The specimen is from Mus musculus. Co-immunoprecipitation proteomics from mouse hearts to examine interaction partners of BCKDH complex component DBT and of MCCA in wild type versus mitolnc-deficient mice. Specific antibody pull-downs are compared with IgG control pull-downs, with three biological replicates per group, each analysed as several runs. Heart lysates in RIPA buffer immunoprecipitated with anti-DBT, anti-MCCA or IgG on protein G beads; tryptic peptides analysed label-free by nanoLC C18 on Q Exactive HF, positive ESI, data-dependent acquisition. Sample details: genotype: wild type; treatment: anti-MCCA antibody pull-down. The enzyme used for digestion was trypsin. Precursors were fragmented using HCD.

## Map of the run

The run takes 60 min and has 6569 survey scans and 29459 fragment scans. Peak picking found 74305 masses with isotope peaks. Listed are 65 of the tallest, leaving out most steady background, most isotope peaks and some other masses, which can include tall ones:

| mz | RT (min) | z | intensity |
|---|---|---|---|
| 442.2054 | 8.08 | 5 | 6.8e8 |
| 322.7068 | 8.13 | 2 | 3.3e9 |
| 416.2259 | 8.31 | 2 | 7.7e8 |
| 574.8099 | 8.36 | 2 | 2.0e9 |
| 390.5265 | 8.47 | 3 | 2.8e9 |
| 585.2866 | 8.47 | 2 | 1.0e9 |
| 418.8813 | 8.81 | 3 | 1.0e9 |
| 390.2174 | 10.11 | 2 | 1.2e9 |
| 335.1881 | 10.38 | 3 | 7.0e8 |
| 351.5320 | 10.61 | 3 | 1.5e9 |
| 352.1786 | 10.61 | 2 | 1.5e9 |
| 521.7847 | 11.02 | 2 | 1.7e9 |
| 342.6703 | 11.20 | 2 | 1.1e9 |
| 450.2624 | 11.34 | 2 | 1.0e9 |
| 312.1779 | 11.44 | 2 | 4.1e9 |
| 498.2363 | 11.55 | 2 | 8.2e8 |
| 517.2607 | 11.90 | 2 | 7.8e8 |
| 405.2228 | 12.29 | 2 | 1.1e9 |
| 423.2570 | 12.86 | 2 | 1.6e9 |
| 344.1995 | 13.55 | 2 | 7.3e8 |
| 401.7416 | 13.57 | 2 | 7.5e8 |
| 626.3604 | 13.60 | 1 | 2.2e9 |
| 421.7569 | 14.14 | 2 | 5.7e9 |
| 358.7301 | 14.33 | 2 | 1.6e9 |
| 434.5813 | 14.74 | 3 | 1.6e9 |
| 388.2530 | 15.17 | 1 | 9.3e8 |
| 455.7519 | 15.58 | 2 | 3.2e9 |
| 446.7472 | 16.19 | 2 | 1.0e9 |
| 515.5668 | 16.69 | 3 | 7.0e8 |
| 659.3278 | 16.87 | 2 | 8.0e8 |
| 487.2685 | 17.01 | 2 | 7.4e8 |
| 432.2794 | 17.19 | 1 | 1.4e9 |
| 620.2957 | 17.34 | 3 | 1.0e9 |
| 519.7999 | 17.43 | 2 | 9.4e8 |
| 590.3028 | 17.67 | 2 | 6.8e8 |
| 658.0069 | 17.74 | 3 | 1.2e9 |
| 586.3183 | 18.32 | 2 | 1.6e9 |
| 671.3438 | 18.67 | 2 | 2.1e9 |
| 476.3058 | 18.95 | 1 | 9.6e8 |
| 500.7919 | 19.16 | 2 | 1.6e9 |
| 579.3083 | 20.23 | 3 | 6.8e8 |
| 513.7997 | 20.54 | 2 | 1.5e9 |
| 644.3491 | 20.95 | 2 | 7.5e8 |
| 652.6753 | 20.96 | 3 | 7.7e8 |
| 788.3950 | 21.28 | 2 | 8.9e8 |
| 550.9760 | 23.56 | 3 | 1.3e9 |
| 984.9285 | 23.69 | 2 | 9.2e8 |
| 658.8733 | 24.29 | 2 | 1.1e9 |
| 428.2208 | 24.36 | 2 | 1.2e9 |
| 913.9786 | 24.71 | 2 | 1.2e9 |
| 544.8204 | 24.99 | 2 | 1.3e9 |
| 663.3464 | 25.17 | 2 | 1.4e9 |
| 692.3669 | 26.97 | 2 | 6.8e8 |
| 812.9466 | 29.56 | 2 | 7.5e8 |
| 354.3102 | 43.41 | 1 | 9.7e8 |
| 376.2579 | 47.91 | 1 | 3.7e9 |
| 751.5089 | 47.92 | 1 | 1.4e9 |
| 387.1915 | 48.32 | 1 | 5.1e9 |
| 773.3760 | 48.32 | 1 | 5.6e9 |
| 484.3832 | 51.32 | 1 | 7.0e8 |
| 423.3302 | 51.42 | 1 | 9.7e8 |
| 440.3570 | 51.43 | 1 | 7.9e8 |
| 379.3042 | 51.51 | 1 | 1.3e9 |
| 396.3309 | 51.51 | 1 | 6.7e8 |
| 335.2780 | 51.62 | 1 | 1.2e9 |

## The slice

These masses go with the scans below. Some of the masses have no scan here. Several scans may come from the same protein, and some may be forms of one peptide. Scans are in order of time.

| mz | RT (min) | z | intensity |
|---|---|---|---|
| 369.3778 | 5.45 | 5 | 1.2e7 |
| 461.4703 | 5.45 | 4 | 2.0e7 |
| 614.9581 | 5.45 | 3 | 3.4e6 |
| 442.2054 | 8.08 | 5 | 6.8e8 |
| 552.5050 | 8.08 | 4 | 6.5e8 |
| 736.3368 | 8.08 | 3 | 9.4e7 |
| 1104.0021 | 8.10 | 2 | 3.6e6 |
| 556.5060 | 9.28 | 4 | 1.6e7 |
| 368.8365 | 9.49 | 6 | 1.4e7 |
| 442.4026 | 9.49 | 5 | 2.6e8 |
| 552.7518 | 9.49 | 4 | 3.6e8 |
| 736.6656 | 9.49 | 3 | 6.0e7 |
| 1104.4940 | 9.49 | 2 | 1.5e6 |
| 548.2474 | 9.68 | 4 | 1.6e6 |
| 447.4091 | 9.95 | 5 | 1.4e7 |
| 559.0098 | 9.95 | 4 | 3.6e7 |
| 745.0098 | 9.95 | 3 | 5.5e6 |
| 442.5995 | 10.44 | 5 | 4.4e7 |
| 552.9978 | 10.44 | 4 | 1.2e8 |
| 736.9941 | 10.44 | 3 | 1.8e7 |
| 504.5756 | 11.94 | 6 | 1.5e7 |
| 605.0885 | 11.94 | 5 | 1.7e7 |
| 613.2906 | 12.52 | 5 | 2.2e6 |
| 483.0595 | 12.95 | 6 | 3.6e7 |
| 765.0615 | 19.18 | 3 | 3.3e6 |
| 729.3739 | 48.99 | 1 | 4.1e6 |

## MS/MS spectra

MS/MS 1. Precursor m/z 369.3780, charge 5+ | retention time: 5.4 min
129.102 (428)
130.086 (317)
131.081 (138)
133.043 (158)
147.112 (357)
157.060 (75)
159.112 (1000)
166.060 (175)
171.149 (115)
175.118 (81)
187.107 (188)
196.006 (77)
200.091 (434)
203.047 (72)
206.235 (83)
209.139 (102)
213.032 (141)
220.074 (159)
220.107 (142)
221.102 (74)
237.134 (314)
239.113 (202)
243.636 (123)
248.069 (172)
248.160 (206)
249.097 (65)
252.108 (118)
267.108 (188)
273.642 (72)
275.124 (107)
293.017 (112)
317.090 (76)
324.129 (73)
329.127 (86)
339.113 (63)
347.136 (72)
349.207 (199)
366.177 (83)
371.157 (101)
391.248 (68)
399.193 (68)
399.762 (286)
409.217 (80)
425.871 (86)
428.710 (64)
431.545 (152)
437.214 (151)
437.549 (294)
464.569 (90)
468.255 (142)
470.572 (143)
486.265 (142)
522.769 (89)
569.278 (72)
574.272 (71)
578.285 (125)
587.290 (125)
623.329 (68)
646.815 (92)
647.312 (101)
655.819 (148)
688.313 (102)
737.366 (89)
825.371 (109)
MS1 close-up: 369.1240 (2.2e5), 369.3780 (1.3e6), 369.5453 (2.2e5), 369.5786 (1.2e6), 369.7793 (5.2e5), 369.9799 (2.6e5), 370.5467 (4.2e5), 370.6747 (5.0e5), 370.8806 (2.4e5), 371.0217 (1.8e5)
Top hit: SC(cam)SVVHEGLHNHHTTK
Posterior probability: 99%
Fragment assignments: {"129.102": "y1-H2O", "130.086": "y1-NH3", "133.043": "immonium C(cam)", "147.112": "y1", "220.074": "a2", "243.636": "y4^2", "248.069": "b2", "248.160": "y2", "317.090": "b3-H2O", "324.129": "int. HEG", "329.127": "int. C(cam)SV-H2O", "347.136": "int. C(cam)SV", "349.207": "y3", "366.177": "int. VHE", "428.710": "y7-H2O^2", "437.214": "int. HEGL", "437.549": "y11^3", "468.255": "y4-H2O", "470.572": "y12^3", "486.265": "y4", "522.769": "y9^2", "578.285": "y10-H2O^2", "587.290": "y10^2", "623.329": "y5", "646.815": "y11-H2O^2", "647.312": "y11-NH3^2", "655.819": "y11^2", "737.366": "y6"}

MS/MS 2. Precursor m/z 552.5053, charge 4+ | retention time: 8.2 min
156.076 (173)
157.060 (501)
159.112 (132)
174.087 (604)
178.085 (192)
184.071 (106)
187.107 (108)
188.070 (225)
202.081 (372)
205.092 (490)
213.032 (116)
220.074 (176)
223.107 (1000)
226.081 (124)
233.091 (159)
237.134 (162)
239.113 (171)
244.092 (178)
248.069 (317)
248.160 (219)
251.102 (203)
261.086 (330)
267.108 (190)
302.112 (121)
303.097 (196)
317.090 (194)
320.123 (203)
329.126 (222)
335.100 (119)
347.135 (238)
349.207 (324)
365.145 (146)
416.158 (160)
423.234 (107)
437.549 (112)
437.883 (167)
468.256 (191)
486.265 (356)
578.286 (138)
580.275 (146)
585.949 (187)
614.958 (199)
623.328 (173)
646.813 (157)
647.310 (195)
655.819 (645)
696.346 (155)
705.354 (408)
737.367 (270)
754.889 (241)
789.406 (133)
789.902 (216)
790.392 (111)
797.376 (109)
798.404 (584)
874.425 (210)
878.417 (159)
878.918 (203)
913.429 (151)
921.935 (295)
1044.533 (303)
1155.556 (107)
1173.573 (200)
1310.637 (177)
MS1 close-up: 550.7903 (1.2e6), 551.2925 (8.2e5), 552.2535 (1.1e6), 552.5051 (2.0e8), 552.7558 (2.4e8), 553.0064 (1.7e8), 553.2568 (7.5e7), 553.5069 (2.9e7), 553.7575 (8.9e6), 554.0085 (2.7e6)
Against scan 1, this peptide measures about 364.14 Da heavier. The peaks in common include that scan's y2, y3, y4, y5, y6, y11^2 and y11^3.
Top hit: NSYSC(cam)SVVHEGLHNHHTTK
Posterior probability: 99%
Fragment assignments: {"159.112": "int. SV-CO", "174.087": "a2", "184.071": "b2-H2O", "187.107": "int. SV", "202.081": "b2", "220.074": "int. SC(cam)-CO", "223.107": "int. SY-CO", "233.091": "int. SY-H2O", "237.134": "int. VH", "239.113": "int. HT", "248.069": "int. SC(cam)", "248.160": "y2", "251.102": "int. SY", "267.108": "int. HE", "317.090": "int. SC(cam)S-H2O", "335.100": "int. SC(cam)S", "347.135": "b3-H2O", "349.207": "y3", "365.145": "b3", "423.234": "int. SVVH", "437.549": "y11^3", "437.883": "y11^3 13C", "468.256": "y4-H2O", "486.265": "y4", "578.286": "y10-H2O^2", "585.949": "y15^3", "614.958": "y16^3", "623.328": "y5", "646.813": "y11-H2O^2", "647.310": "y11-NH3^2", "655.819": "y11^2", "696.346": "y12-H2O^2", "705.354": "y12^2", "737.367": "y6", "754.889": "y13^2", "789.406": "y14-H2O^2", "789.902": "y14-H2O^2 13C", "798.404": "y14^2", "874.425": "y7", "878.417": "y15^2", "878.918": "y15^2 13C", "913.429": "y16-NH3^2", "921.935": "y16^2", "1044.533": "y9", "1155.556": "y10-H2O", "1173.573": "y10", "1310.637": "y11"}

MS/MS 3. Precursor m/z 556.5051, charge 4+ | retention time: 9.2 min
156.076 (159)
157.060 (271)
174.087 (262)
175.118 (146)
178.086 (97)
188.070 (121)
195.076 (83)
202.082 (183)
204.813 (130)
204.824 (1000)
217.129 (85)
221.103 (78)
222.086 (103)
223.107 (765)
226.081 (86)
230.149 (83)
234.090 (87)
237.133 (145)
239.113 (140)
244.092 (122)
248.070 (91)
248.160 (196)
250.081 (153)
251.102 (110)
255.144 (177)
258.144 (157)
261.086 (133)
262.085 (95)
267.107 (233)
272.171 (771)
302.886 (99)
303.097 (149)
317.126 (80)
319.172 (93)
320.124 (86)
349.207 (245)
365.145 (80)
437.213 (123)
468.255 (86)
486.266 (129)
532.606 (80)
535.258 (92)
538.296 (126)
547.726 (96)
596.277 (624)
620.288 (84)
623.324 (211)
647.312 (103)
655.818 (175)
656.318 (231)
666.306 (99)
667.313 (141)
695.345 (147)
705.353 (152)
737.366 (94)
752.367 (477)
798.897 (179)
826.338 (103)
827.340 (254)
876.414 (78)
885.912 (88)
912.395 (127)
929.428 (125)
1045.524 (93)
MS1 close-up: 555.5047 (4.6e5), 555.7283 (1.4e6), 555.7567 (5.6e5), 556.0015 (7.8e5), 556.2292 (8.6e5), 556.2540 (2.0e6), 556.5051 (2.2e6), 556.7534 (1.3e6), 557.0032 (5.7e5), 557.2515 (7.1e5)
Top hit: not identified

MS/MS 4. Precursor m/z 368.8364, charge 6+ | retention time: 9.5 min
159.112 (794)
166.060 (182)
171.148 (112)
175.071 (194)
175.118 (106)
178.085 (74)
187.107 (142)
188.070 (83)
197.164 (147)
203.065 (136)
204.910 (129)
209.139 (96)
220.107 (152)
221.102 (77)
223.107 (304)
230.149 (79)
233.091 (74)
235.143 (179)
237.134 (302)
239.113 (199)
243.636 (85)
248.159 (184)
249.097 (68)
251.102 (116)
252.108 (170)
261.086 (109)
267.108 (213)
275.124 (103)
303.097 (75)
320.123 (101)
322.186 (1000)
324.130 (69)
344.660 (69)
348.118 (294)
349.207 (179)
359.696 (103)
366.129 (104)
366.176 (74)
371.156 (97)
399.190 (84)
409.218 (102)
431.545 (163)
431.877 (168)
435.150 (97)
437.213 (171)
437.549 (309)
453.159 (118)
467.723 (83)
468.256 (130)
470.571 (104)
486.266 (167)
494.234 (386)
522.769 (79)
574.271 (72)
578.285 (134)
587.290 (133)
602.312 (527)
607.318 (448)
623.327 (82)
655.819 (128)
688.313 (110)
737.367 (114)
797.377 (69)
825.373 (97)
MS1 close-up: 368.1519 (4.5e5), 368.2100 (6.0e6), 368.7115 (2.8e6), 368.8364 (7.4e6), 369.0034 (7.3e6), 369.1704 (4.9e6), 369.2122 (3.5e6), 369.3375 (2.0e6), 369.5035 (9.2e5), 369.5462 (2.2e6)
Relative to scan 2, this peptide measures about 0.98 Da heavier. The peaks in common include that scan's y2, y3, y4, y5, y6, y11^2 and y11^3. Shifted by that mass: scan 2's b2 to 203.065, b3 to 366.129.
Top hit: N(deam)SYSC(cam)SVVHEGLHNHHTTK
Posterior probability: 98%
Fragment assignments: {"175.071": "a2", "203.065": "b2", "230.149": "y2-H2O", "243.636": "y4^2", "248.159": "y2", "324.130": "int. HEG", "348.118": "b3-H2O", "349.207": "y3", "366.129": "b3", "366.176": "int. VHE", "435.150": "b4-H2O", "437.213": "int. HEGL", "437.549": "y11^3", "453.159": "b4", "468.256": "y4-H2O", "470.571": "y12^3", "486.266": "y4", "522.769": "y9^2", "578.285": "y10-H2O^2", "587.290": "y10^2", "623.327": "y5", "655.819": "y11^2", "737.367": "y6"}

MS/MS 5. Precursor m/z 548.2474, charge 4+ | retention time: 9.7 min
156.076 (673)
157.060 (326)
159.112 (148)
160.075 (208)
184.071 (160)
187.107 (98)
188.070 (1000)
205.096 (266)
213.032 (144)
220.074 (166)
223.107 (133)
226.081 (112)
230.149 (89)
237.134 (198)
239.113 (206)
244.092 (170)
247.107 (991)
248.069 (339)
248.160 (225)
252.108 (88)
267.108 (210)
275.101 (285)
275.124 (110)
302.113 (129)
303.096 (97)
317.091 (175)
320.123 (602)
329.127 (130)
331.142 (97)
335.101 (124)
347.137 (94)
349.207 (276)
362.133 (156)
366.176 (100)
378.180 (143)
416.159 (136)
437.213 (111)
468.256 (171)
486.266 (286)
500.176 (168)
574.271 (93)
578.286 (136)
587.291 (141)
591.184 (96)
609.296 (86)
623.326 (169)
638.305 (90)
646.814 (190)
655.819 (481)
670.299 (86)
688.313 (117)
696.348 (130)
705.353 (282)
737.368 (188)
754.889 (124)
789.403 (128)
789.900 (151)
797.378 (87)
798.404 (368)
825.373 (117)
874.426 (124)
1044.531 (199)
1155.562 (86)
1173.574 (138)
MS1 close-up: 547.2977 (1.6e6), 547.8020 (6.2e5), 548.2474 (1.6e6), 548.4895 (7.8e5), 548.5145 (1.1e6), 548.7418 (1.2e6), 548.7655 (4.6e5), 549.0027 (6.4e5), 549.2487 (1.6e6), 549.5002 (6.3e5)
Top hit: N(-nh3)SYSC(cam)SVVHEGLHNHHTTK
Posterior probability: 40%
Fragment assignments: {"157.060": "a2", "230.149": "y2-H2O", "248.160": "y2", "317.091": "int. SC(cam)S-H2O", "320.123": "a3", "329.127": "int. C(cam)SV-H2O", "335.101": "int. SC(cam)S", "347.137": "int. C(cam)SV", "349.207": "y3", "366.176": "int. VHE", "437.213": "int. HEGL", "468.256": "y4-H2O", "486.266": "y4", "578.286": "y10-H2O^2", "587.291": "y10^2", "623.326": "y5", "646.814": "y11-H2O^2", "655.819": "y11^2", "696.348": "y12-H2O^2", "705.353": "y12^2", "737.368": "y6", "754.889": "y13^2", "789.403": "y14-H2O^2", "789.900": "y14-H2O^2 13C", "798.404": "y14^2", "874.426": "y7", "1044.531": "y9", "1155.562": "y10-H2O", "1173.574": "y10"}

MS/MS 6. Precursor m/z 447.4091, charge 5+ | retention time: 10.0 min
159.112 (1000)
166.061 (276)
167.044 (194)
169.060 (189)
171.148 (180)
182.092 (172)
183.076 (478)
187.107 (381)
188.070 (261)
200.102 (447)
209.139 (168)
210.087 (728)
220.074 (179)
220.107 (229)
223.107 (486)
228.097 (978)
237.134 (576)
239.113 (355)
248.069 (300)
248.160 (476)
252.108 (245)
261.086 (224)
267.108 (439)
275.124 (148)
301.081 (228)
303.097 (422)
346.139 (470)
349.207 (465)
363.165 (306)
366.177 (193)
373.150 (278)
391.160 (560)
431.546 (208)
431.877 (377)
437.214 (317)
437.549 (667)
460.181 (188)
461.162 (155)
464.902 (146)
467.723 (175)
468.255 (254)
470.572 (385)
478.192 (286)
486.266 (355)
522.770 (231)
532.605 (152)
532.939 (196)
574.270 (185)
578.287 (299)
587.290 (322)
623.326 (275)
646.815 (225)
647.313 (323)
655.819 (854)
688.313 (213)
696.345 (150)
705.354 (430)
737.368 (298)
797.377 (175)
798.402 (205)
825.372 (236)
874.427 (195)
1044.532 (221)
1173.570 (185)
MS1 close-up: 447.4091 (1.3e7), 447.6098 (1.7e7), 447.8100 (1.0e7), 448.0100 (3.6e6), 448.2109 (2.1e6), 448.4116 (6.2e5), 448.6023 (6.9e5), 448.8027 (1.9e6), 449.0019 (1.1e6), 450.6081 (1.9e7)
Compared with scan 2, this peptide measures about 26.02 Da heavier. The peaks in common include scan 2's y6, y7, y9, y10, y11^2, y11^3, y12^2 and y14^2. Moved by the same mass: that scan's b2 to 228.097, b3 to 391.160.
Top hit: (+26)-NSYSC(cam)SVVHEGLHNHHTTK
Posterior probability: 85%
Fragment assignments: {"159.112": "int. SV-CO", "187.107": "int. SV", "200.102": "a2", "209.139": "int. VH-CO", "210.087": "b2-H2O", "220.074": "int. SC(cam)-CO", "228.097": "b2", "237.134": "int. VH", "239.113": "int. HT", "248.069": "int. SC(cam)", "248.160": "y2", "252.108": "int. HN", "267.108": "int. HE", "275.124": "int. HH", "349.207": "y3", "363.165": "a3", "366.177": "int. VHE", "373.150": "b3-H2O", "391.160": "b3", "437.214": "int. HEGL", "437.549": "y11^3", "460.181": "b4-H2O", "461.162": "b4-NH3", "468.255": "y4-H2O", "470.572": "y12^3", "478.192": "b4", "486.266": "y4", "522.770": "y9^2", "532.605": "y14^3", "532.939": "y14^3 13C", "578.287": "y10-H2O^2", "587.290": "y10^2", "623.326": "y5", "646.815": "y11-H2O^2", "647.313": "y11-NH3^2", "655.819": "y11^2", "696.345": "y12-H2O^2", "705.354": "y12^2", "737.368": "y6", "798.402": "y14^2", "874.427": "y7", "1044.532": "y9", "1173.570": "y10"}

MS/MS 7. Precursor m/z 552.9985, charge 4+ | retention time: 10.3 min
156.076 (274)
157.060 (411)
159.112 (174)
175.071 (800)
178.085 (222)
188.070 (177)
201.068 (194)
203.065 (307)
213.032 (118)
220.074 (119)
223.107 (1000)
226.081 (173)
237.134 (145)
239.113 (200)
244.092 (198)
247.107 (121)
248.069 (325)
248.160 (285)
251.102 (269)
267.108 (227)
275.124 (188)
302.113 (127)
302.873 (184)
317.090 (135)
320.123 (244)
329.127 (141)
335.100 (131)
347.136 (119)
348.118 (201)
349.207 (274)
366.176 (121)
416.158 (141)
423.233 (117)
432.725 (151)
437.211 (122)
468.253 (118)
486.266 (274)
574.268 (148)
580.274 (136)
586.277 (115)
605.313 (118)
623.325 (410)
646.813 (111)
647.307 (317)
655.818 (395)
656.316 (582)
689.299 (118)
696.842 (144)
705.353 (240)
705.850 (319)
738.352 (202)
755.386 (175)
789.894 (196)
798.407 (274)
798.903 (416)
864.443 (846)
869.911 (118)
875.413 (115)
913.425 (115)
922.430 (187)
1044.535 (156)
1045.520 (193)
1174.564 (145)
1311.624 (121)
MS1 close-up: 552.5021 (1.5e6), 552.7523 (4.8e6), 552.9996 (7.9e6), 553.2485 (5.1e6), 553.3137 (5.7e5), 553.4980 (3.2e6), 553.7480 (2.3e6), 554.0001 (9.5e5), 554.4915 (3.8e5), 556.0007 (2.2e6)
Relative to scan 4, the neutral mass is about 0.99 Da heavier. Recurring here: that scan's b2, y2, y3, y4 and y5. Moved by the same mass, divided by the ion's charge: scan 4's y6 to 738.352, y11^2 to 656.316.
Top hit: N(deam)SYSC(cam)SVVHEGLHN(deam)HHTTK
Posterior probability: 85%
Not ruled out: NSYSC(cam)SVVHEGLHN(deam)HHTTK with an M+1 precursor (prob. 10%)
Deamidation and a 13C precursor both add about 1 Da.
Fragment assignments under the best match: {"175.071": "a2", "203.065": "b2", "220.074": "int. SC(cam)-CO", "223.107": "int. SY-CO", "237.134": "int. VH", "239.113": "int. HT", "248.069": "int. SC(cam)", "248.160": "y2", "251.102": "int. SY", "267.108": "int. HE", "275.124": "int. HH", "317.090": "int. SC(cam)S-H2O", "329.127": "int. C(cam)SV-H2O", "335.100": "int. SC(cam)S", "347.136": "int. C(cam)SV", "348.118": "b3-H2O", "349.207": "y3", "366.176": "int. VHE", "423.233": "int. SVVH", "437.211": "int. HEGL", "468.253": "y4-H2O", "486.266": "y4", "586.277": "y15^3", "605.313": "y5-H2O", "623.325": "y5", "647.307": "y11-H2O^2", "656.316": "y11^2", "696.842": "y12-H2O^2", "705.850": "y12^2", "738.352": "y6", "755.386": "y13^2", "789.894": "y14-H2O^2", "798.903": "y14^2", "869.911": "y15-H2O^2", "875.413": "y7", "913.425": "y16-H2O^2", "922.430": "y16^2", "1045.520": "y9", "1174.564": "y10", "1311.624": "y11"}

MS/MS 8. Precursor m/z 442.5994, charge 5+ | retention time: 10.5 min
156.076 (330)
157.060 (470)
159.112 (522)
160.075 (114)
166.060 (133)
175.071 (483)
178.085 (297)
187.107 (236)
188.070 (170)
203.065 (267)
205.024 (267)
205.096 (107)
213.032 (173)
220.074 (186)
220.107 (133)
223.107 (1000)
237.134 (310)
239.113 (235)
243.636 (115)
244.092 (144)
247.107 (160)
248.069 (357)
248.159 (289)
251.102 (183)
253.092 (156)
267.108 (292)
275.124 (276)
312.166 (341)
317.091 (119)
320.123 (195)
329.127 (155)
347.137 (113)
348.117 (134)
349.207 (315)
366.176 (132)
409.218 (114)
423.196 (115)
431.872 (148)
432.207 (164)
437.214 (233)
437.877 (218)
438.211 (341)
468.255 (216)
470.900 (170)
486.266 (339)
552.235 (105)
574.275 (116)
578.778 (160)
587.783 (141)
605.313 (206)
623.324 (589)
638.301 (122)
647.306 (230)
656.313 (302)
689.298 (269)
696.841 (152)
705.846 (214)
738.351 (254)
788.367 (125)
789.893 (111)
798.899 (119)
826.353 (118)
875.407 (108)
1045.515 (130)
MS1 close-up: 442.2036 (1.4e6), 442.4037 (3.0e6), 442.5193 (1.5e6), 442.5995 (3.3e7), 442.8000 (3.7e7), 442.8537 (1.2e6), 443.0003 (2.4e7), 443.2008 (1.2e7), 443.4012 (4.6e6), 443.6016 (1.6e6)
Same neutral mass as scan 7, at another charge and at about the same time. Shared peaks include scan 7's y4, y5, y6, y7, y9, y11^2, y12^2 and y14^2.
Top hit: N(deam)SYSC(cam)SVVHEGLHN(deam)HHTTK
Posterior probability: 95%
Fragment assignments: {"159.112": "int. SV-CO", "175.071": "a2", "187.107": "int. SV", "203.065": "b2", "220.074": "int. SC(cam)-CO", "223.107": "int. SY-CO", "237.134": "int. VH", "239.113": "int. HT", "243.636": "y4^2", "248.069": "int. SC(cam)", "248.159": "y2", "251.102": "int. SY", "253.092": "int. HN(deam)", "267.108": "int. HE", "275.124": "int. HH", "312.166": "y5^2", "329.127": "int. C(cam)SV-H2O", "347.137": "int. C(cam)SV", "348.117": "b3-H2O", "349.207": "y3", "366.176": "int. VHE", "423.196": "int. VHEG", "437.214": "int. HEGL", "437.877": "y11^3", "438.211": "y7^2", "468.255": "y4-H2O", "470.900": "y12^3", "486.266": "y4", "578.778": "y10-H2O^2", "587.783": "y10^2", "605.313": "y5-H2O", "623.324": "y5", "647.306": "y11-H2O^2", "656.313": "y11^2", "696.841": "y12-H2O^2", "705.846": "y12^2", "738.351": "y6", "789.893": "y14-H2O^2", "798.899": "y14^2", "875.407": "y7", "1045.515": "y9"}

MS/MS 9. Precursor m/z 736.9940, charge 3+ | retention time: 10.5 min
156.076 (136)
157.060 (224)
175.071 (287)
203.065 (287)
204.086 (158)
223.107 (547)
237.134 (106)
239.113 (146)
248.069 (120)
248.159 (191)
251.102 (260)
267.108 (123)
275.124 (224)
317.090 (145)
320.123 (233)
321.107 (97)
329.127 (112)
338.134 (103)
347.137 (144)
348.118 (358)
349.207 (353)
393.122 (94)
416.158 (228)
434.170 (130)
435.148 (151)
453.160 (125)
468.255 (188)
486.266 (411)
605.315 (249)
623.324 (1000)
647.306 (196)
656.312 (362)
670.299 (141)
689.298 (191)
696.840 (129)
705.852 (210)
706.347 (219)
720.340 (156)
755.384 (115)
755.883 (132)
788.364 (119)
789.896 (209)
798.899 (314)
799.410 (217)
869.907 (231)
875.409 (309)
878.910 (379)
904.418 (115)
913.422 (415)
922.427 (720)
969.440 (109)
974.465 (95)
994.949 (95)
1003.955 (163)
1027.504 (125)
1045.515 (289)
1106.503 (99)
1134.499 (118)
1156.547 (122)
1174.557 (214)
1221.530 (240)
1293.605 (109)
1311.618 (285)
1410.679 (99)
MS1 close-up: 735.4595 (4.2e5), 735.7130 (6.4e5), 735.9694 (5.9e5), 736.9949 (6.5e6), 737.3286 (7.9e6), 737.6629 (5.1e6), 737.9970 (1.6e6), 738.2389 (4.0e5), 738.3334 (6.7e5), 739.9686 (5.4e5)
Same neutral mass as scan 8, at another charge and at about the same time. Shared peaks include scan 8's y3, y4, y5, y7, y9, y11^2, y12^2 and y14^2.
Top hit: N(deam)SYSC(cam)SVVHEGLHN(deam)HHTTK
Posterior probability: 98%
Fragment assignments: {"175.071": "a2", "203.065": "b2", "223.107": "int. SY-CO", "237.134": "int. VH", "239.113": "int. HT", "248.069": "int. SC(cam)", "248.159": "y2", "251.102": "int. SY", "267.108": "int. HE", "275.124": "int. HH", "329.127": "int. C(cam)SV-H2O", "338.134": "a3", "347.137": "int. C(cam)SV", "348.118": "b3-H2O", "349.207": "y3", "434.170": "int. SC(cam)SV", "435.148": "b4-H2O", "453.160": "b4", "468.255": "y4-H2O", "486.266": "y4", "605.315": "y5-H2O", "623.324": "y5", "647.306": "y11-H2O^2", "656.312": "y11^2", "696.840": "y12-H2O^2", "705.852": "y12^2", "720.340": "y6-H2O", "755.384": "y13^2", "755.883": "y13^2 13C", "789.896": "y14-H2O^2", "798.899": "y14^2", "869.907": "y15-H2O^2", "875.409": "y7", "878.910": "y15^2", "913.422": "y16-H2O^2", "922.427": "y16^2", "994.949": "y17-H2O^2", "1003.955": "y17^2", "1027.504": "y9-H2O", "1045.515": "y9", "1156.547": "y10-H2O", "1174.557": "y10", "1293.605": "y11-H2O", "1311.618": "y11", "1410.679": "y12"}

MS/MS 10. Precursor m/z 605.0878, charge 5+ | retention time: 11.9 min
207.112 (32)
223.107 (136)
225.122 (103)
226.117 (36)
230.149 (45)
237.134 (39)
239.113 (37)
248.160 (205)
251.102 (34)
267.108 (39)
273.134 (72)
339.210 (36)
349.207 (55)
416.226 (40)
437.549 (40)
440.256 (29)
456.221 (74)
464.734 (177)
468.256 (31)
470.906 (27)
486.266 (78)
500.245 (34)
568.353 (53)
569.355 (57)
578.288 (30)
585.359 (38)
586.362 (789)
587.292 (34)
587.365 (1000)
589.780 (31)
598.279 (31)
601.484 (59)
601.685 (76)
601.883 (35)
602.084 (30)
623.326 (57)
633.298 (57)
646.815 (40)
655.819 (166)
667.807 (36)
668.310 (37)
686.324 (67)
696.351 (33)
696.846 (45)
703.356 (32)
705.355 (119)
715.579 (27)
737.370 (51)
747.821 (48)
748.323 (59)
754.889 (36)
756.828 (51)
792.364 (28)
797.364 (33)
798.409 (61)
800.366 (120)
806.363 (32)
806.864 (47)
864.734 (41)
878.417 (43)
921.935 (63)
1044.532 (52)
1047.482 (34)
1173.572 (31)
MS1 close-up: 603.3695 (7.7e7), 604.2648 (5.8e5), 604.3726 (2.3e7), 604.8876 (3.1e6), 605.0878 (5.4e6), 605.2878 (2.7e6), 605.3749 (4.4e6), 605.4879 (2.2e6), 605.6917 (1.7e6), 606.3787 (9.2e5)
Top hit: KNWVERN(deam)SYSC(cam)SVVHEGLHNHHTTK with an M+1 precursor
Posterior probability: 70%
Not ruled out: KN(deam)WVERNSYSC(cam)SVVHEGLHNHHTTK with an M+1 precursor (prob. 20%)
Fragment assignments under the best match: {"226.117": "b2-NH3", "230.149": "y2-H2O", "248.160": "y2", "349.207": "y3", "437.549": "y11^3", "456.221": "b7-NH3^2", "464.734": "b7^2", "468.256": "y4-H2O", "486.266": "y4", "500.245": "int. VERN(deam)", "578.288": "y10-H2O^2", "587.292": "y10^2", "589.780": "b9^2", "601.484": "p-NH3^5", "601.685": "p-NH3^5 13C", "601.883": "p-NH3^5 13C2", "602.084": "p-NH3^5 13C3", "623.326": "y5", "633.298": "b10^2", "646.815": "y11-H2O^2", "655.819": "y11^2", "696.351": "y12-H2O^2", "696.846": "y12-NH3^2", "705.355": "y12^2", "737.370": "y6", "747.821": "b12-H2O^2", "748.323": "b12-NH3^2", "754.889": "y13^2", "756.828": "b12^2", "797.364": "b13-H2O^2", "798.409": "y14^2", "806.363": "b13^2", "806.864": "b13^2 13C", "864.734": "y22^3", "878.417": "y15^2", "921.935": "y16^2", "1044.532": "y9", "1173.572": "y10"}

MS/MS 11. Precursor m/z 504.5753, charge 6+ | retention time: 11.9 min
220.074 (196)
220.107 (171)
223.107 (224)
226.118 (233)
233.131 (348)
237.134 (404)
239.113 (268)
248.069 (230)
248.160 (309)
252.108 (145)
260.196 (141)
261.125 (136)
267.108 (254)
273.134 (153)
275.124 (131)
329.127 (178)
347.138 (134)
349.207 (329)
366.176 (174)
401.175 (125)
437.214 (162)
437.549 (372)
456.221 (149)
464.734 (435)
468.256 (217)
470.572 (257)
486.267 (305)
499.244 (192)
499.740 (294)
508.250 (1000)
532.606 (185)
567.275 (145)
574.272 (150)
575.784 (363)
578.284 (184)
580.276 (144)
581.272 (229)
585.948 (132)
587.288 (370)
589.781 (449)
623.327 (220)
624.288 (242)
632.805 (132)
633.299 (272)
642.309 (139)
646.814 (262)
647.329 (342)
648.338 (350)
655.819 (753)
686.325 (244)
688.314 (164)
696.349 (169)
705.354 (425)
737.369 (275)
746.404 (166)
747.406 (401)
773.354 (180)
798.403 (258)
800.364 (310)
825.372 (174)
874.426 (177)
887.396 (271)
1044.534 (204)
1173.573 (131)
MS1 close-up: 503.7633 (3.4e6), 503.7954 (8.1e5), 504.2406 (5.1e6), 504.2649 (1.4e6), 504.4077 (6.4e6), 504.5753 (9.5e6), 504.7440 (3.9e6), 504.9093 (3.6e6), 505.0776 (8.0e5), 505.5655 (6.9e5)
Top hit: KNWVERN(deam)SYSC(cam)SVVHEGLHNHHTTK with an M+2 precursor
Posterior probability: 60%
Not ruled out: KN(deam)WVERNSYSC(cam)SVVHEGLHNHHTTK with an M+2 precursor (prob. 30%)
Fragment assignments under the best match: {"220.074": "int. SC(cam)-CO", "226.118": "b2-NH3", "237.134": "int. VH", "239.113": "int. HT", "248.069": "int. SC(cam)", "248.160": "y2", "252.108": "int. HN", "267.108": "int. HE", "275.124": "int. HH", "329.127": "int. C(cam)SV-H2O", "347.138": "int. C(cam)SV", "349.207": "y3", "366.176": "int. VHE", "401.175": "int. ERN(deam)", "437.214": "int. HEGL", "437.549": "y11^3", "456.221": "b7-NH3^2", "464.734": "b7^2", "468.256": "y4-H2O", "470.572": "y12^3", "486.267": "y4", "499.244": "b8-H2O^2", "499.740": "b8-NH3^2", "508.250": "b8^2", "532.606": "y14^3", "578.284": "y10-H2O^2", "581.272": "b9-NH3^2", "585.948": "y15^3", "587.288": "y10^2", "589.781": "b9^2", "623.327": "y5", "624.288": "b10-H2O^2", "633.299": "b10^2", "646.814": "y11-H2O^2", "655.819": "y11^2", "696.349": "y12-H2O^2", "705.354": "y12^2", "737.369": "y6", "798.403": "y14^2", "874.426": "y7", "1044.534": "y9", "1173.573": "y10"}

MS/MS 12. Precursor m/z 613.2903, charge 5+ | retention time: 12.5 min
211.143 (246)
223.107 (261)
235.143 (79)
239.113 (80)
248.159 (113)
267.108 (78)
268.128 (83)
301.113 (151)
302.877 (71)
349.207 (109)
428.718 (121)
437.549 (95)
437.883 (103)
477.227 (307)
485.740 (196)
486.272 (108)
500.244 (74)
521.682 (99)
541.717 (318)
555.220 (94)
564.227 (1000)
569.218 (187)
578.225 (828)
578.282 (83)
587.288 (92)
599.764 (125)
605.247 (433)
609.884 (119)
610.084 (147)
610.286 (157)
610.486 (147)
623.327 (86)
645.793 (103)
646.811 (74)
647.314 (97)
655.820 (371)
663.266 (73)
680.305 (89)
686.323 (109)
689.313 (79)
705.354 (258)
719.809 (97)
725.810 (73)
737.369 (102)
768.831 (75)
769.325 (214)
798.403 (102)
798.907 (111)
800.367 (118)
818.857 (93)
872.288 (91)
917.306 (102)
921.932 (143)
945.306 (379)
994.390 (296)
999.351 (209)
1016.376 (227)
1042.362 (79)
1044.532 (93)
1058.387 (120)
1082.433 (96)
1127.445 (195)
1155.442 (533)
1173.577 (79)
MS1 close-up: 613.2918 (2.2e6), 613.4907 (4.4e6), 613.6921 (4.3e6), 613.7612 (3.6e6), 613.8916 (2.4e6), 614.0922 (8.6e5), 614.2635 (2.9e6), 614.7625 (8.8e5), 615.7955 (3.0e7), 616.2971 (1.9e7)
Relative to scan 2, this peptide measures about 855.42 Da heavier. Recurring here: that scan's y6, y9, y10, y11^2, y11^3, y12^2, y14^2 and y16^2.
Top hit: (carb)-KNWVERNSYSC(cam)SVVHEGLHNHHTTK
Posterior probability: 65%
Fragment assignments: {"248.159": "y2", "349.207": "y3", "428.718": "b6^2", "437.549": "y11^3", "437.883": "y11^3 13C", "477.227": "b7-NH3^2", "485.740": "b7^2", "486.272": "y4", "578.282": "y10-H2O^2", "587.288": "y10^2", "609.884": "p-NH3^5", "610.084": "p-NH3^5 13C", "610.286": "p-NH3^5 13C2", "610.486": "p-NH3^5 13C3", "623.327": "y5", "645.793": "b10-NH3^2", "646.811": "y11-H2O^2", "647.314": "y11-NH3^2", "655.820": "y11^2", "705.354": "y12^2", "725.810": "b11-NH3^2", "737.369": "y6", "768.831": "b12-H2O^2", "769.325": "b12-NH3^2", "798.403": "y14^2", "798.907": "y14^2 13C", "818.857": "b13-NH3^2", "921.932": "y16^2", "1044.532": "y9", "1173.577": "y10"}

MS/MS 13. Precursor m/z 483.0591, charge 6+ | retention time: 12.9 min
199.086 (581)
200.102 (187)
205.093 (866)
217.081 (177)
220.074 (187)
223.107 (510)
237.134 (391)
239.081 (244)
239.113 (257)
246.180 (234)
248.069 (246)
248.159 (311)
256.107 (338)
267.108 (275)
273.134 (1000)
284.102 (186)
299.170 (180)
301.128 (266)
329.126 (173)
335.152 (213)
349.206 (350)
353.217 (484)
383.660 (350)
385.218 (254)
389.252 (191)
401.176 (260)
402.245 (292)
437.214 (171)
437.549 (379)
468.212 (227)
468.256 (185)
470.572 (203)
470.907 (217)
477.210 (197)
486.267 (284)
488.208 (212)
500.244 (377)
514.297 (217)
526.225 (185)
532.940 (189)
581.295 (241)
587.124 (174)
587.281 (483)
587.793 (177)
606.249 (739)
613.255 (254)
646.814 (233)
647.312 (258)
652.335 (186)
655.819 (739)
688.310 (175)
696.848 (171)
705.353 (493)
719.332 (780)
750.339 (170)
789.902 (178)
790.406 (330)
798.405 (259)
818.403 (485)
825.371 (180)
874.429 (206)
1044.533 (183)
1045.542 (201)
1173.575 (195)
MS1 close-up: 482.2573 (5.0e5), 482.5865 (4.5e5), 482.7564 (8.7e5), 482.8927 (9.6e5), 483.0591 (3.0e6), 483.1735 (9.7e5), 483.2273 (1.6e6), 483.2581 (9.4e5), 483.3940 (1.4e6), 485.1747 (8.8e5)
Top hit: NWVERN(deam)SYSC(cam)SVVHEGLHNHHTTK with an M+1 precursor
Posterior probability: 85%
Fragment assignments: {"248.159": "y2", "273.134": "a2", "284.102": "b2-NH3", "301.128": "b2", "349.206": "y3", "385.218": "int. VER", "401.176": "int. ERN(deam)", "437.214": "int. HEGL", "437.549": "y11^3", "468.256": "y4-H2O", "470.572": "y12^3", "470.907": "y12^3 13C", "486.267": "y4", "488.208": "int. ERN(deam)S", "500.244": "int. VERN(deam)", "526.225": "int. HNHH", "646.814": "y11-H2O^2", "647.312": "y11-NH3^2", "655.819": "y11^2", "696.848": "y12-NH3^2", "705.353": "y12^2", "719.332": "b18^3", "798.405": "y14^2", "874.429": "y7", "1044.533": "y9", "1045.542": "y9 13C", "1173.575": "y10"}

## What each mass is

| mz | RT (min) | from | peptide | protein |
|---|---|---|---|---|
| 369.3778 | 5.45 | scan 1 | SC(cam)SVVHEGLHNHHTTK | Ighg2a (or a close relative) |
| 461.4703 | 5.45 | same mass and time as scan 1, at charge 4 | SC(cam)SVVHEGLHNHHTTK | Ighg2a (or a close relative) |
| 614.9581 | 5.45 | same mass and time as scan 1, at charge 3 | SC(cam)SVVHEGLHNHHTTK | Ighg2a (or a close relative) |
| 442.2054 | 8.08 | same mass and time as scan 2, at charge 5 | NSYSC(cam)SVVHEGLHNHHTTK | Ighg2a (or a close relative) |
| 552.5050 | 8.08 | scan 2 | NSYSC(cam)SVVHEGLHNHHTTK | Ighg2a (or a close relative) |
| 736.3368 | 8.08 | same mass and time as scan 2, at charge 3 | NSYSC(cam)SVVHEGLHNHHTTK | Ighg2a (or a close relative) |
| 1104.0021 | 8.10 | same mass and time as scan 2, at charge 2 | NSYSC(cam)SVVHEGLHNHHTTK | Ighg2a (or a close relative) |
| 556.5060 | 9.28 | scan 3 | unlabelled | - |
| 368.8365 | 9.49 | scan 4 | N(deam)SYSC(cam)SVVHEGLHNHHTTK | Ighg2a (or a close relative) |
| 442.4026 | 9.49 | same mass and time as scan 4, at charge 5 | N(deam)SYSC(cam)SVVHEGLHNHHTTK | Ighg2a (or a close relative) |
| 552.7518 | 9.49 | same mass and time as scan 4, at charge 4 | N(deam)SYSC(cam)SVVHEGLHNHHTTK | Ighg2a (or a close relative) |
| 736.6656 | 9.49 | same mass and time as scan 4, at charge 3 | N(deam)SYSC(cam)SVVHEGLHNHHTTK | Ighg2a (or a close relative) |
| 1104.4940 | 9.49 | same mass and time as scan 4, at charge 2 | N(deam)SYSC(cam)SVVHEGLHNHHTTK | Ighg2a (or a close relative) |
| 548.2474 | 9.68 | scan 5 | N(-nh3)SYSC(cam)SVVHEGLHNHHTTK (only a guess) | Ighg2a (or a close relative), if the peptide is right |
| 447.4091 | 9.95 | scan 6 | (+26)-NSYSC(cam)SVVHEGLHNHHTTK | Ighg2a (or a close relative) |
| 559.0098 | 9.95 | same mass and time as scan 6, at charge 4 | (+26)-NSYSC(cam)SVVHEGLHNHHTTK | Ighg2a (or a close relative) |
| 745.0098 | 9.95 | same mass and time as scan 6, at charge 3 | (+26)-NSYSC(cam)SVVHEGLHNHHTTK | Ighg2a (or a close relative) |
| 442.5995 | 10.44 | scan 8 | N(deam)SYSC(cam)SVVHEGLHN(deam)HHTTK | Ighg2a (or a close relative) |
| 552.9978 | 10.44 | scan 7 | N(deam)SYSC(cam)SVVHEGLHN(deam)HHTTK | Ighg2a (or a close relative) |
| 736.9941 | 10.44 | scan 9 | N(deam)SYSC(cam)SVVHEGLHN(deam)HHTTK | Ighg2a (or a close relative) |
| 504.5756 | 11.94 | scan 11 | KNWVERN(deam)SYSC(cam)SVVHEGLHNHHTTK with an M+2 precursor (uncertain) | Ighg2a (or a close relative) |
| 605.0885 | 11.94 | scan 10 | KNWVERN(deam)SYSC(cam)SVVHEGLHNHHTTK with an M+1 precursor (uncertain) | Ighg2a (or a close relative) |
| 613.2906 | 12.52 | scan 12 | (carb)-KNWVERNSYSC(cam)SVVHEGLHNHHTTK (uncertain) | Ighg2a (or a close relative), if the peptide is right |
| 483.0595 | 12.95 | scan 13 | NWVERN(deam)SYSC(cam)SVVHEGLHNHHTTK with an M+1 precursor | Ighg2a (or a close relative) |
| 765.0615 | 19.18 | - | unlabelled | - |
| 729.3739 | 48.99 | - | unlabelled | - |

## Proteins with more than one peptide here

- Scans 1, 2, 4, 6, 7, 8, 9, 10, 11 and 13: 4 peptides of Immunoglobulin heavy constant gamma 2A (Ighg2a, P01865). These scans cover residues 297-321 of its 398 residues. Each could also come from a close relative. Scans 5 and 12 may belong here too.